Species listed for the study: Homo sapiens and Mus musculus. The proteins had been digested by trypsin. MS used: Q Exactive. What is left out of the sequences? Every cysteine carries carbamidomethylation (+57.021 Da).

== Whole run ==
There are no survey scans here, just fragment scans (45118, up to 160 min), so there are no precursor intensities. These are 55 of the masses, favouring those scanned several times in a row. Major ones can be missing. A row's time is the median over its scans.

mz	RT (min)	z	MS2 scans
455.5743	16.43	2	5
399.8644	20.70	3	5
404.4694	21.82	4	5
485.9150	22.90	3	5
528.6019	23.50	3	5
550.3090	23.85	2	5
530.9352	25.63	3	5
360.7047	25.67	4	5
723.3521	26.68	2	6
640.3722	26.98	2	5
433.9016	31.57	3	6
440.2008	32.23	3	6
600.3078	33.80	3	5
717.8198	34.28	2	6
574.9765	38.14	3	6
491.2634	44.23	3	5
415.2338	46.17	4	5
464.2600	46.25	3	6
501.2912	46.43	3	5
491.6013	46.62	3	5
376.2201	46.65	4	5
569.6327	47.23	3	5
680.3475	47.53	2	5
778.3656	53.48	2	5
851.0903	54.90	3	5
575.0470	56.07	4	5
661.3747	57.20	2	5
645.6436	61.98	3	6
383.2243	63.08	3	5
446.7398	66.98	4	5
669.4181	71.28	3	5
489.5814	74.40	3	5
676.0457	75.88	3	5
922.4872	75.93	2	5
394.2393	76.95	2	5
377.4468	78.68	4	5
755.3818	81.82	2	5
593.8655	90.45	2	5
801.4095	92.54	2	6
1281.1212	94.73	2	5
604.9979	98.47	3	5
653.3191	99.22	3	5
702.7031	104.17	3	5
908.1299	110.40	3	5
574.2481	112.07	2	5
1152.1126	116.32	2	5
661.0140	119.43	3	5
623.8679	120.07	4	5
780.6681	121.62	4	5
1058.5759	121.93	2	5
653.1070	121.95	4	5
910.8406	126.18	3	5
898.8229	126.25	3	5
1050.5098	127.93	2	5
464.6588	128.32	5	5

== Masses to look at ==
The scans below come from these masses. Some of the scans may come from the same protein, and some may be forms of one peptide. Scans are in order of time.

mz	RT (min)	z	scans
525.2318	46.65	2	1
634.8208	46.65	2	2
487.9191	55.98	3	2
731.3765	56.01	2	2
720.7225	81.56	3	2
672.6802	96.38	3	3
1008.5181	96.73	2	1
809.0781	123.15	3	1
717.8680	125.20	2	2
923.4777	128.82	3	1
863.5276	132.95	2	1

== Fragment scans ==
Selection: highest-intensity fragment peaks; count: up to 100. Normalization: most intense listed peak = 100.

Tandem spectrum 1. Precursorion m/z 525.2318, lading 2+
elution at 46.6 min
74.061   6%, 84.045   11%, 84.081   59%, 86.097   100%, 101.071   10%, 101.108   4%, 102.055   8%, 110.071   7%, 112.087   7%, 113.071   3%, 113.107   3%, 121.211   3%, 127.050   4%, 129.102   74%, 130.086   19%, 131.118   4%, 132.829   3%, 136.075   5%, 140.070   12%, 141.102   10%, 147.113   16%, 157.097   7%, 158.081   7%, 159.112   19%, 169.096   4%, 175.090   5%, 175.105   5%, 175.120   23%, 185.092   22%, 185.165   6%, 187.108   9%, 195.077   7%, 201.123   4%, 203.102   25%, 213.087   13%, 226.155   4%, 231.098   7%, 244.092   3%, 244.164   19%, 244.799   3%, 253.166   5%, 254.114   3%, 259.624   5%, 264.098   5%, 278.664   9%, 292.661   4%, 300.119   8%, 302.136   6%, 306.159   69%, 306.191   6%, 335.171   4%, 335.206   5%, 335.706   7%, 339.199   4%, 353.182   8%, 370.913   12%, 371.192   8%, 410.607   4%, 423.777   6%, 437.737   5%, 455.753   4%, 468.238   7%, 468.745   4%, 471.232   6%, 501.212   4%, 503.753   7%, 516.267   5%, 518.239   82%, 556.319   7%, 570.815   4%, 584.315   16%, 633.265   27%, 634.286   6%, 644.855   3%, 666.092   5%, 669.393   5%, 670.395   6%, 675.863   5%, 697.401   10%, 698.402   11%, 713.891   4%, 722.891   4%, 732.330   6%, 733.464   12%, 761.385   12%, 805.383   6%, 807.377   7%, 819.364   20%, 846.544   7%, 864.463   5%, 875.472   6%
Peak annotations:
y1 +R 175.12
y2 +M 306.16
y4 +PD 518.24
y4++ 259.62
y5 +D 633.27
y6 +V 732.33
y7 +S 819.36
b2 +ET 231.10
y4-NH3 501.21
b2-H2O 213.09
b3-H2O 300.12
a1 102.06
a2 203.10
int SVD 302.14
imm T 74.06
imm E-H2O 84.05
imm R-NH3 112.09
Proposed peptide: ETSVDPDMR, 99%
Another precursor seems to contribute: GQRELIIGDRQTGK, 3+, precursor 524.29. Ions: y1 147.11, b4 471.23, b5 584.32, b6 697.40, y7 761.39

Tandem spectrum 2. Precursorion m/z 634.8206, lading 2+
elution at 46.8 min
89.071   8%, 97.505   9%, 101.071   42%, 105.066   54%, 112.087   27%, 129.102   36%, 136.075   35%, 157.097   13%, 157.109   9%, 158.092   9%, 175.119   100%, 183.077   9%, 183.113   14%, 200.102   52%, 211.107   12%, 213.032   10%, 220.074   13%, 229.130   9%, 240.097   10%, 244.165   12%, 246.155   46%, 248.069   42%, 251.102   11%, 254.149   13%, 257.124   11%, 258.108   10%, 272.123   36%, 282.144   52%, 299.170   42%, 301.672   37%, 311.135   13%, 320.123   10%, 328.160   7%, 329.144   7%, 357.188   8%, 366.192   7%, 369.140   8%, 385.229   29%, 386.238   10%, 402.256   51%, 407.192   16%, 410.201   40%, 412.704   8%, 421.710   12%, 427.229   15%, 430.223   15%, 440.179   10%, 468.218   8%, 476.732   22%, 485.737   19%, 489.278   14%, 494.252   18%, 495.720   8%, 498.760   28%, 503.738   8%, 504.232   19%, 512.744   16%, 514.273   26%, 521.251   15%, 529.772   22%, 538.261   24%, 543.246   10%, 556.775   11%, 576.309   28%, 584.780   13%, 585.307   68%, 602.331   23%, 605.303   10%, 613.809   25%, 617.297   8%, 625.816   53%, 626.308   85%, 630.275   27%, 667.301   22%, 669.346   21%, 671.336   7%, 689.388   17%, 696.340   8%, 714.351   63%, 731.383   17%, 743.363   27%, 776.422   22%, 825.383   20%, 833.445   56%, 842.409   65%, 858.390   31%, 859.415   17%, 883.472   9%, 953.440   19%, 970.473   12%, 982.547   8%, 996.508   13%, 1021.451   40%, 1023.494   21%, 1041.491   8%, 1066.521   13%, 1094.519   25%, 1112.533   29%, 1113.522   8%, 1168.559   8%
Peak annotations:
y1 +R 175.12
y2 +A 246.16
y3 +R 402.26
y5 +AE 602.33
y5++ 301.67
y6 +E 731.38
y6++ 366.19
y7++ +Q 430.22
y8++ +Q 494.25
y9++ +A 529.77
b2 +[Gln->pyro-Glu]-QV 211.11
b3 +A 282.14
b4 +Q 410.20
b5 +Q 538.26
b6 +E 667.30
b9 +AER 1023.49
b10 +A 1094.52
y1-H2O 157.11
y1-NH3 158.09
y2-NH3 229.13
y3-NH3 385.23
y4-NH3 514.27
y5-NH3 585.31
y6-NH3 714.35
y6-H2O++ 357.19
y7-NH3 842.41
y7-NH3++ 421.71
y8-NH3 970.47
y8-NH3++ 485.74
y9-NH3 1041.49
y9-NH3++ 521.25
b9-NH3++ 503.74
a2 183.11
a3 254.15
a10 1066.52
precursor-H2O++ 625.82
precursor-NH3++ 626.31
int AQ 200.10
int QE-H2O 240.10
int QQ 257.12
int QE 258.11
int VAQ 299.17
int QEA-H2O 311.14
int AQQ 328.16
int QEA 329.14
int VAQQ 427.23
imm Q 101.07
imm R-NH3 112.09
Proposed peptide: [Gln->pyro-Glu]-QVAQQEAERAR, 99%

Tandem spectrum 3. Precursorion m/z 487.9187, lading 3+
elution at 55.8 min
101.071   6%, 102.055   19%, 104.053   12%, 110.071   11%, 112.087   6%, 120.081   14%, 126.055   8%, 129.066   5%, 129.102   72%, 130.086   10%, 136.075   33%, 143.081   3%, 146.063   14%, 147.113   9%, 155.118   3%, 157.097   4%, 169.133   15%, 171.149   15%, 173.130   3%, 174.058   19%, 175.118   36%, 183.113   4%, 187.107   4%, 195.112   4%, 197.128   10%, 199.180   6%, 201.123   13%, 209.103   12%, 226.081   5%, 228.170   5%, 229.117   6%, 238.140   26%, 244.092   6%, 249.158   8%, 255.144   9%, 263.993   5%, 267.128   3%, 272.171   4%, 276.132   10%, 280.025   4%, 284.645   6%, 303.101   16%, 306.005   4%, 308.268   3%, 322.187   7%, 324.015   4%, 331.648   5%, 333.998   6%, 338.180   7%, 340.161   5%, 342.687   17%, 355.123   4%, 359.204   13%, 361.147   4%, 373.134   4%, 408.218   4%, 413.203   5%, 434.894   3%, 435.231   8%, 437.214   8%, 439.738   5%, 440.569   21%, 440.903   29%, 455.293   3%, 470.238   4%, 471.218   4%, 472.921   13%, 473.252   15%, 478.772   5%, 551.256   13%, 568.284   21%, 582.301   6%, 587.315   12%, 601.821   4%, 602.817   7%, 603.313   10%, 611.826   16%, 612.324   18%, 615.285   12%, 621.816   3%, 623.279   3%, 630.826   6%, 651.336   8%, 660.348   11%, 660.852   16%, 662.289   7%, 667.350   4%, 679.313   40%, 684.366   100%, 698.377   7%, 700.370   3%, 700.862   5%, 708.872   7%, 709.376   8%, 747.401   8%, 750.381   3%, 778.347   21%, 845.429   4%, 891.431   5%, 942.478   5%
Peak annotations:
y1 +R 175.12
y2 +P 272.17
y3 +S 359.20
y5 +VE 587.32
y6 +P 684.37
y6++ 342.69
b2 +AH 209.10
b3 +L 322.19
b4 +D 437.21
b5 +N 551.26
b5++ 276.13
b6 +Q 679.31
b6++ 340.16
y2-NH3 255.14
y4-H2O 470.24
y4-NH3 471.22
b5-H2O++ 267.13
b6-NH3 662.29
b6-NH3++ 331.65
int PVES 413.20
imm Q 101.07
imm E 102.06
imm H 110.07
imm R-NH3 112.09
Proposed peptide: AHLDNQVPVESPR, 99%

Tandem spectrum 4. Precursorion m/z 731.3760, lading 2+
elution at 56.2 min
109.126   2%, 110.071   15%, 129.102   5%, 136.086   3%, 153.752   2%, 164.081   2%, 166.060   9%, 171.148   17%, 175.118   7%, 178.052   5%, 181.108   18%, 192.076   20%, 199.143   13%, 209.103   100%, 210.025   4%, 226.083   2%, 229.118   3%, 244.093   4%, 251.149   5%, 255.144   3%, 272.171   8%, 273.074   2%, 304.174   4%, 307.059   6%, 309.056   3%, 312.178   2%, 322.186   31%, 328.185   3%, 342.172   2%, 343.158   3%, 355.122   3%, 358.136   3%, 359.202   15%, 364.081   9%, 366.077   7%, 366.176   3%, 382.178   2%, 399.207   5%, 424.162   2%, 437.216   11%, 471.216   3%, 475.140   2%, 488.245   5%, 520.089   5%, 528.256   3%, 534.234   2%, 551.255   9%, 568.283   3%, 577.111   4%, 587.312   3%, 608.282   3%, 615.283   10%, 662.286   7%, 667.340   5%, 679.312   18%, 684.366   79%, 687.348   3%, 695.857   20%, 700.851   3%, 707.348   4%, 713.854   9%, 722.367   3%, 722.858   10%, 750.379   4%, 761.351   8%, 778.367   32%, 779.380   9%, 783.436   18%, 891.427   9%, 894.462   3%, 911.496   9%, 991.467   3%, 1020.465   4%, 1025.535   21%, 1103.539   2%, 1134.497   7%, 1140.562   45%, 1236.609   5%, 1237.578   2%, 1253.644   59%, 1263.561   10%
Same neutral mass as scan 3, in a different charge state and at about the same time. Shared peaks include that scan's b4, b5, b6, y1, y2, y3, y5 and y6.
Peak annotations:
y1 +R 175.12
y2 +P 272.17
y3 +S 359.20
y4 +E 488.25
y5 +V 587.31
y6 +P 684.37
y7 +V 783.44
y8 +Q 911.50
y9 +N 1025.54
y10 +D 1140.56
y11 +L 1253.64
y12++ +H 695.86
b2 +AH 209.10
b3 +L 322.19
b4 +D 437.22
b5 +N 551.26
b6 +Q 679.31
b10 1103.54
y2-NH3 255.14
y4-NH3 471.22
y6-NH3 667.34
y8-NH3 894.46
y11-NH3 1236.61
y12-NH3++ 687.35
b3-H2O 304.17
b5-NH3 534.23
b6-NH3 662.29
b7-NH3 761.35
a2 181.11
precursor-H2O++ 722.37
precursor-NH3++ 722.86
int LD 229.12
int HL 251.15
int LDN 343.16
int DNQ 358.14
int HLD 366.18
imm H 110.07
Proposed peptide: AHLDNQVPVESPR, 99%

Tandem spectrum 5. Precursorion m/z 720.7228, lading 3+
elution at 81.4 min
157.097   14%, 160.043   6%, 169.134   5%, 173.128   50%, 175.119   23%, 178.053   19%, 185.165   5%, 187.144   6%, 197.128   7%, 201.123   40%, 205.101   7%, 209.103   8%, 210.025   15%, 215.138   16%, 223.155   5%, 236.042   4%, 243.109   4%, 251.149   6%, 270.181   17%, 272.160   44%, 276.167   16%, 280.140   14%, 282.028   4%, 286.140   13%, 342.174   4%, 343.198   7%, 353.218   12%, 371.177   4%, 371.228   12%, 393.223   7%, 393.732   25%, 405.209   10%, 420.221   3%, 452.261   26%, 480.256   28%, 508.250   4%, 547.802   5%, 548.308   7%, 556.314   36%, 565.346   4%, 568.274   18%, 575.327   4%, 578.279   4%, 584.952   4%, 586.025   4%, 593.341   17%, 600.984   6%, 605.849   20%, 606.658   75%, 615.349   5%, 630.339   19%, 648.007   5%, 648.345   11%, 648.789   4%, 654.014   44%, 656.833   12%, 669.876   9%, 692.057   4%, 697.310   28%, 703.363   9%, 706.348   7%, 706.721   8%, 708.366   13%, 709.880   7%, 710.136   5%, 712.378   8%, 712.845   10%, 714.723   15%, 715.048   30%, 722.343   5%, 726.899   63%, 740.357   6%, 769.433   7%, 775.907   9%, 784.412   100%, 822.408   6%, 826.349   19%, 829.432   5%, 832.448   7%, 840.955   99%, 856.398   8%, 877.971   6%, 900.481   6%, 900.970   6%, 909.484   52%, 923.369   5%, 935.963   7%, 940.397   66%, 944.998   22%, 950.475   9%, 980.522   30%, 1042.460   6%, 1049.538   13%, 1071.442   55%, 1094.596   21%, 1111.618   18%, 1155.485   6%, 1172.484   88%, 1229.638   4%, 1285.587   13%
Peak annotations:
y1 +R 175.12
y7++ 393.73
y10 +PVE 1111.62
y10++ 556.31
y11++ +V 605.85
y12++ +Q 669.88
y13++ +N 726.90
y14++ +D 784.41
y15++ +L 840.96
y16++ +H 909.48
y17++ +A 945.00
y17+++ 630.34
y18++ +A 980.52
y18+++ 654.01
b2 +SI 201.12
b3 +A 272.16
b4 +A 343.20
b5 +H 480.26
b6 +L 593.34
b7 +D 708.37
b8 +N 822.41
b9 +Q 950.48
b10 +V 1049.54
y7-NH3 769.43
y10-NH3 1094.60
y10-NH3++ 547.80
y14-NH3++ 775.91
y15-NH3++ 832.45
y16-H2O++ 900.48
y16-NH3++ 900.97
b6-H2O 575.33
a2 173.13
a5 452.26
a6 565.35
precursor-H2O+++ 714.72
precursor-NH3+++ 715.05
int VP-CO 169.13
int VP 197.13
int AH 209.10
int HL-CO 223.16
int NQ 243.11
int HL 251.15
int AAH 280.14
int NQV 342.17
int IAAH 393.22
Proposed peptide: SIAAHLDNQVPVESPRAISR, 99%

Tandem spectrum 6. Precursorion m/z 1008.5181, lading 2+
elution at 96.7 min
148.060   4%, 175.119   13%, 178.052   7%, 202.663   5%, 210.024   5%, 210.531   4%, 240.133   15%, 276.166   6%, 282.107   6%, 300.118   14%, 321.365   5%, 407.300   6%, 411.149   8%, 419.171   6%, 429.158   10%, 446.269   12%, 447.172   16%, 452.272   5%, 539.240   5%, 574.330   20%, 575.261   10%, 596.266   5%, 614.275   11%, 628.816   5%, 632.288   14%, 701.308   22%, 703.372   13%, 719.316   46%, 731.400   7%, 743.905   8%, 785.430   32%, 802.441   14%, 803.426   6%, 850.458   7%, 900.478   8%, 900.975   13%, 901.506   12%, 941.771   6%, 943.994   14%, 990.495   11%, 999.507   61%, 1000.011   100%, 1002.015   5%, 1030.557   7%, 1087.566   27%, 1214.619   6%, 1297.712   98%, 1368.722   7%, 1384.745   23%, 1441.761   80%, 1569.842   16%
Peak annotations:
y1 +R 175.12
y2 +T 276.17
y4 +GI 446.27
y5 +Q 574.33
y6 +E 703.37
y7 +V 802.44
y8 +V 901.51
y9 +E 1030.56
y10 +G 1087.57
y12 +PL 1297.71
y13 +S 1384.75
y14 +G 1441.76
y15 +K 1569.84
y15++ 785.43
y17++ +TE 900.48
y18++ +S 943.99
b4 447.17
b5 +K 575.26
b6 +G 632.29
b7 +S 719.32
b3-H2O 300.12
b4-H2O 429.16
b6-H2O 614.28
b7-H2O 701.31
precursor-H2O++ 999.51
precursor-NH3++ 1000.01
y17++ M+1 900.98
Proposed peptide: ESTEKGSPLGEVVEQGITR, 75%; ESTEKGSPLGEVVEQGLTR, 25%
Leucine and isoleucine cannot be told apart here.

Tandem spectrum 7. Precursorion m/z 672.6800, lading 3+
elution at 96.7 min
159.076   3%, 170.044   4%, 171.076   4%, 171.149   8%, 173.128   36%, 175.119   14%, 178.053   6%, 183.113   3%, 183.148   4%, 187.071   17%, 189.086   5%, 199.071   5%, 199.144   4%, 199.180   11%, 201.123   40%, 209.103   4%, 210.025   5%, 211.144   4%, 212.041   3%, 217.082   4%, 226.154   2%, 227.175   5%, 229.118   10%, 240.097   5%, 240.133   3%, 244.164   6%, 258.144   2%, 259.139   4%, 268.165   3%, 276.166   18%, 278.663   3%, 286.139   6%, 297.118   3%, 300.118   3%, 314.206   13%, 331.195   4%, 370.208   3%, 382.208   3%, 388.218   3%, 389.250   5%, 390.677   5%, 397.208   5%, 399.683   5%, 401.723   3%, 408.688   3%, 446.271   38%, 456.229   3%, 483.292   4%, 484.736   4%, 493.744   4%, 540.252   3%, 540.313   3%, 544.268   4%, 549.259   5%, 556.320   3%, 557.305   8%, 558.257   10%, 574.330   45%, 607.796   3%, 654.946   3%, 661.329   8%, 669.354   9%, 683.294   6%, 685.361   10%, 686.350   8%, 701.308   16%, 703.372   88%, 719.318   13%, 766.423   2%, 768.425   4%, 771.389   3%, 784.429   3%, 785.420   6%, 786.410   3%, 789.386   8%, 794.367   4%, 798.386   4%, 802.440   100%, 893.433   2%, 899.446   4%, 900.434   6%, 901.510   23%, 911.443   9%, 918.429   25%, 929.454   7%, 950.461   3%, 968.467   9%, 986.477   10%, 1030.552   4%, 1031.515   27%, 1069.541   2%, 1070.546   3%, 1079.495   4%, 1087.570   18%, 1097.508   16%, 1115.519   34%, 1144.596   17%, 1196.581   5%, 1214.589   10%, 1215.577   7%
Peak annotations:
y1 +R 175.12
y2 +T 276.17
y3 +I 389.25
y4 +G 446.27
y5 +Q 574.33
y6 +E 703.37
y7 +V 802.44
y7++ 401.72
y8 +V 901.51
y9 +E 1030.55
y10 +G 1087.57
b2 +ES 217.08
b7 719.32
b8++ +P 408.69
b9 +L 929.45
b10 +G 986.48
b10++ 493.74
b11 +E 1115.52
b12 +V 1214.59
b12++ 607.80
y2-NH3 259.14
y5-H2O 556.32
y5-NH3 557.31
y5-H2O++ 278.66
y6-H2O 685.36
y6-NH3 686.35
y7-H2O 784.43
y10-NH3 1070.55
b2-H2O 199.07
b3-H2O 300.12
b7-H2O 701.31
b8-H2O++ 399.68
b9-H2O 911.44
b9-H2O++ 456.23
b10-H2O 968.47
b10-H2O++ 484.74
b11-H2O 1097.51
b11-H2O++ 549.26
b12-H2O 1196.58
a2 189.09
int GE-CO 159.08
int VV-CO 171.15
int PL-CO 183.15
int GE 187.07
int VV 199.14
int EV-CO 201.12
int PL 211.14
int EV 229.12
int EK-H2O 240.13
int EK 258.14
int PLG 268.17
int GEV 286.14
int KGSP 370.21
int PLGE 397.21
Proposed peptide: ESTEKGSPLGEVVEQGITR, 75%; ESTEKGSPLGEVVEQGLTR, 25%
Leucine and isoleucine cannot be told apart here.

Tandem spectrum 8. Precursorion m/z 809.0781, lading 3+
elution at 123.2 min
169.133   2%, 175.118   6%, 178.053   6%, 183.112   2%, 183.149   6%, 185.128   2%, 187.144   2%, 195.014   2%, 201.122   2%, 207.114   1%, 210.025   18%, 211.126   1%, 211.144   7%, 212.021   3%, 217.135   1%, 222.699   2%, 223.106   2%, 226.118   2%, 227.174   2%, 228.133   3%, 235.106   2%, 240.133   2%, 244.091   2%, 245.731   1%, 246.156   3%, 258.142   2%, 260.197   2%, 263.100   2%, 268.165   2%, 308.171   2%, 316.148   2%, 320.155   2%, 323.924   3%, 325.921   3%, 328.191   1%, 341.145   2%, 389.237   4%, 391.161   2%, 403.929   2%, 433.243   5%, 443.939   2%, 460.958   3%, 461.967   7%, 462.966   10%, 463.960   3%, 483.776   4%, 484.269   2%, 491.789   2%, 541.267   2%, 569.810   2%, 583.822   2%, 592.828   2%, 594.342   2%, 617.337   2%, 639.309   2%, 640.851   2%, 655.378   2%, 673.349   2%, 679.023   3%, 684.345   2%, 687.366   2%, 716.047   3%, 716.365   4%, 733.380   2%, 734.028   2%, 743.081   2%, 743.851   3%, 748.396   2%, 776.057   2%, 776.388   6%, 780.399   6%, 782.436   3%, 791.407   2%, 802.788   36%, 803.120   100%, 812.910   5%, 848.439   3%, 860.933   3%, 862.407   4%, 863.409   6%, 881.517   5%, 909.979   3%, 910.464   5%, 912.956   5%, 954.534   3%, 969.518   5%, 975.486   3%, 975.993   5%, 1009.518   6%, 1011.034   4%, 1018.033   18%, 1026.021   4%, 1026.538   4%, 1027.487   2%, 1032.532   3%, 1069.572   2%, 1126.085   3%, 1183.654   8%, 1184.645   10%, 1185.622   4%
Peak annotations:
y1 +R 175.12
y6 748.40
y8 +NF 1009.52
y13++ 812.91
y14++ +A 848.44
y15++ +E 912.96
y16++ +L 969.52
y17++ +P 1018.03
y17+++ 679.02
b2 +FD 263.10
b3 +Q 391.16
y10-NH3++ 617.34
a2 235.11
Proposed peptide: FDQPLEASTWLKNFKTTNER, 90%

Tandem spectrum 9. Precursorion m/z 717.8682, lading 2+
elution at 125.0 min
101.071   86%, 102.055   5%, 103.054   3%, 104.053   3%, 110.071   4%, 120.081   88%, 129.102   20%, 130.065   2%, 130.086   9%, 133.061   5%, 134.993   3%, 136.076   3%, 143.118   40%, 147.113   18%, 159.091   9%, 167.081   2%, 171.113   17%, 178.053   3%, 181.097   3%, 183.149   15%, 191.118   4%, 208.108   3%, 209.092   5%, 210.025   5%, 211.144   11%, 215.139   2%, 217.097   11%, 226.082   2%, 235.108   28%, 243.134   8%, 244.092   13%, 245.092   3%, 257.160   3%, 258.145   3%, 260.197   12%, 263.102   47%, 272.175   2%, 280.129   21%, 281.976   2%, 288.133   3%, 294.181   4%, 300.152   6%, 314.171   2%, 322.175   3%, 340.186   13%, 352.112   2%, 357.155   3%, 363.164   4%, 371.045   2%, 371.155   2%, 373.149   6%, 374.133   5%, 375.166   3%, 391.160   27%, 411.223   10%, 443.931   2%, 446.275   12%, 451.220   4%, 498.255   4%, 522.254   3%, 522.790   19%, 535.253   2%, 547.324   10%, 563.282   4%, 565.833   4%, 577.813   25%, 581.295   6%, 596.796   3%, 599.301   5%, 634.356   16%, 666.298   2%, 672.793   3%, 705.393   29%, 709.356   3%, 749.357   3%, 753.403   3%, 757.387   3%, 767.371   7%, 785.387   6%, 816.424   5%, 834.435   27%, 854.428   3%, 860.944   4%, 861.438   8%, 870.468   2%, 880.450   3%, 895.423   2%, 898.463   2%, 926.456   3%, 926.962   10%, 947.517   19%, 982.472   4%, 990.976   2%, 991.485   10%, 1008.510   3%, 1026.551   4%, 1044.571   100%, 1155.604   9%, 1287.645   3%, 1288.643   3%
Against scan 8, the neutral mass is about 990.49 Da lighter. Recurring here: that scan's b2 and b3. Shifted by that mass, divided by the ion's charge: that scan's y17++ to 522.79 (y9++ here).
Peak annotations:
y1 +K 147.11
y2 +L 260.20
y3 +W 446.28
y4 +T 547.32
y5 +S 634.36
y6 +A 705.39
y7 +E 834.44
y8 +L 947.52
y9 +P 1044.57
y9++ 522.79
b2 +FD 263.10
b3 +Q 391.16
y1-H2O 129.10
y1-NH3 130.09
y7-H2O 816.42
y10-NH3 1155.60
y10-H2O++ 577.81
b2-H2O 245.09
b3-H2O 373.15
b3-NH3 374.13
a2 235.11
a3 363.16
precursor-NH3++ 709.36
int PL-CO 183.15
int PL 211.14
int LE-CO 215.14
int LE 243.13
int DQ 244.09
int TW 288.13
int LEA 314.17
int PLE-H2O 322.18
int PLE 340.19
int STW-H2O 357.16
int STW 375.17
int PLEA 411.22
int PLEAS 498.26
int PLEAST 599.30
imm Q 101.07
imm E 102.06
imm F 120.08
imm W 159.09
Proposed peptide: FDQPLEASTWLK, 99%

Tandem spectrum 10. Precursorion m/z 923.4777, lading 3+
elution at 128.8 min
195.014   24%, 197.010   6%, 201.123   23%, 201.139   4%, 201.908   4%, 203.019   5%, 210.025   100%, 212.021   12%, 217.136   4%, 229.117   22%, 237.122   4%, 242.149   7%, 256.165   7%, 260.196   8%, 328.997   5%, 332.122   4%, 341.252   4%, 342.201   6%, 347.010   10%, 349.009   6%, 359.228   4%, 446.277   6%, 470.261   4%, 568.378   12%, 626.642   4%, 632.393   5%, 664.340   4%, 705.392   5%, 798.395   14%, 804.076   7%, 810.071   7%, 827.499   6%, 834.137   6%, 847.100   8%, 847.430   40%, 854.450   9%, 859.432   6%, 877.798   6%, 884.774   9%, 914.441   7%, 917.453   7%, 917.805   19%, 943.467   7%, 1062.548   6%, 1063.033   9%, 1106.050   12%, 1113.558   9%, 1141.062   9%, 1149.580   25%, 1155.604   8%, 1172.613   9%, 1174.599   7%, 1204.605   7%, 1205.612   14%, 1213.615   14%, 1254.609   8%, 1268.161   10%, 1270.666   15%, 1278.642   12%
Peak annotations:
y2 +LK 260.20
y3 +W 446.28
y6 +AST 705.39
y10 1172.61
y17++ 1062.55
y18++ +S 1106.05
y19++ +S 1149.58
y20++ +Q 1213.62
y21+++ +L 847.10
b2 +DL 229.12
b3 +L 342.20
b4 +Q 470.26
b13++ 798.40
b21++ 1254.61
y10-NH3 1155.60
y19-NH3++ 1141.06
y20-H2O++ 1204.61
a2 201.12
precursor-NH3+++ 917.45
y21+++ M+1 847.43
Proposed peptide: DLLQSSYNKQRFDQPLEASTWLK selected as M+1, 90%

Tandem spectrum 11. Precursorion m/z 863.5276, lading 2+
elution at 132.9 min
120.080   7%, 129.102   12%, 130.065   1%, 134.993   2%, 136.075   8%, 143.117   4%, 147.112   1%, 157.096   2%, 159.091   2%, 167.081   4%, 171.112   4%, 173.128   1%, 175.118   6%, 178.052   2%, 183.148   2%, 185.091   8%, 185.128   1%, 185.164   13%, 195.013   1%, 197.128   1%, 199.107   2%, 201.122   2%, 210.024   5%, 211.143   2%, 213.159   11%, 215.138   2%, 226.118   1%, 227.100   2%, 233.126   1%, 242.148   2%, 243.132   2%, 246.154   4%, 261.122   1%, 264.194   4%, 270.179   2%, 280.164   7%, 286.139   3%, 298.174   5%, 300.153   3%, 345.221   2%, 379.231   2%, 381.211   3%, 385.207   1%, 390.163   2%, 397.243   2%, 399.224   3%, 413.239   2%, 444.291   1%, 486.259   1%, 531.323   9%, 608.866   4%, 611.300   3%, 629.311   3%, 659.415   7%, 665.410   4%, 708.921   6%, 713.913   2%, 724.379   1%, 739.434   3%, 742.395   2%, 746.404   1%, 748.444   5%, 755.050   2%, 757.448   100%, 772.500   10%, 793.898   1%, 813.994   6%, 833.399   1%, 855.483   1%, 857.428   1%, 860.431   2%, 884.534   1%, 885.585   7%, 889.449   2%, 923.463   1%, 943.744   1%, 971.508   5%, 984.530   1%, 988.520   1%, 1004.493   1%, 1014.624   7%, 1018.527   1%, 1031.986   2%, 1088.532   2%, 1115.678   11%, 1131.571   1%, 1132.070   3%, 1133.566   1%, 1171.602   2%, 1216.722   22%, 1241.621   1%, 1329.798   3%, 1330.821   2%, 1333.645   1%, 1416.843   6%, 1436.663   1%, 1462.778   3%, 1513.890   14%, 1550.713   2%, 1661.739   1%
Peak annotations:
y1 +R 175.12
y2 +A 246.15
y3 +V 345.22
y4 +V 444.29
y5 +S 531.32
y6 +K 659.42
y7 +L 772.50
y8 +I 885.59
y9 +E 1014.62
y10 +T 1115.68
y11 +T 1216.72
y11++ 608.87
y12 +I 1329.80
y12++ 665.41
y13 +S 1416.84
y13++ 708.92
y14 +P 1513.89
y14++ 757.45
y15++ +L 813.99
b2 +VL 213.16
b4 +PS 397.24
y14-H2O++ 748.44
b4-H2O 379.23
a2 185.16
int VA-CO 143.12
int PS-CO 157.10
int PS-H2O 167.08
int VA 171.11
int SI-CO 173.13
int LP-CO 183.15
int PS 185.09
int IT-H2O 197.13
int SI 201.12
int LP 211.14
int IT 215.14
int EI 243.13
int VVA 270.18
int LPS-H2O 280.16
int LPS 298.17
int PSIT 399.22
int PSITTE 629.31
Proposed peptide: VLPSITTEILKSVVAR, 99%

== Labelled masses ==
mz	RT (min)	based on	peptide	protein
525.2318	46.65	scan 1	ETSVDPDMR	SPR
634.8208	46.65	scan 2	[Gln->pyro-Glu]-QVAQQEAERAR	PHB1
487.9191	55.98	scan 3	AHLDNQVPVESPR	DAP3
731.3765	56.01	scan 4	AHLDNQVPVESPR	DAP3
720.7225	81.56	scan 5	SIAAHLDNQVPVESPRAISR	DAP3
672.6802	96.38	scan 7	ESTEKGSPLGEVVEQGITR (I or L uncertain)	DAP3
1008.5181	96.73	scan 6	ESTEKGSPLGEVVEQGITR (I or L uncertain)	DAP3
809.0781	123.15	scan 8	FDQPLEASTWLKNFKTTNER	DAP3
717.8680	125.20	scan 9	FDQPLEASTWLK	DAP3
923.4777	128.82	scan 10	DLLQSSYNKQRFDQPLEASTWLK selected as M+1	DAP3
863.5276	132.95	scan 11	VLPSITTEILKSVVAR	PHB1

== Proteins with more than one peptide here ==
- Scans 2 and 11: 2 peptides of Prohibitin 1 (PHB1, P35232). These scans cover residues 118-133 and 187-197 of its 272 residues.
- Scans 3, 4, 5, 6, 7, 8, 9 and 10: 6 peptides of Small ribosomal subunit protein mS29 (DAP3, P51398). These scans cover residues 31-50, 167-197 and 214-232 of its 398 residues.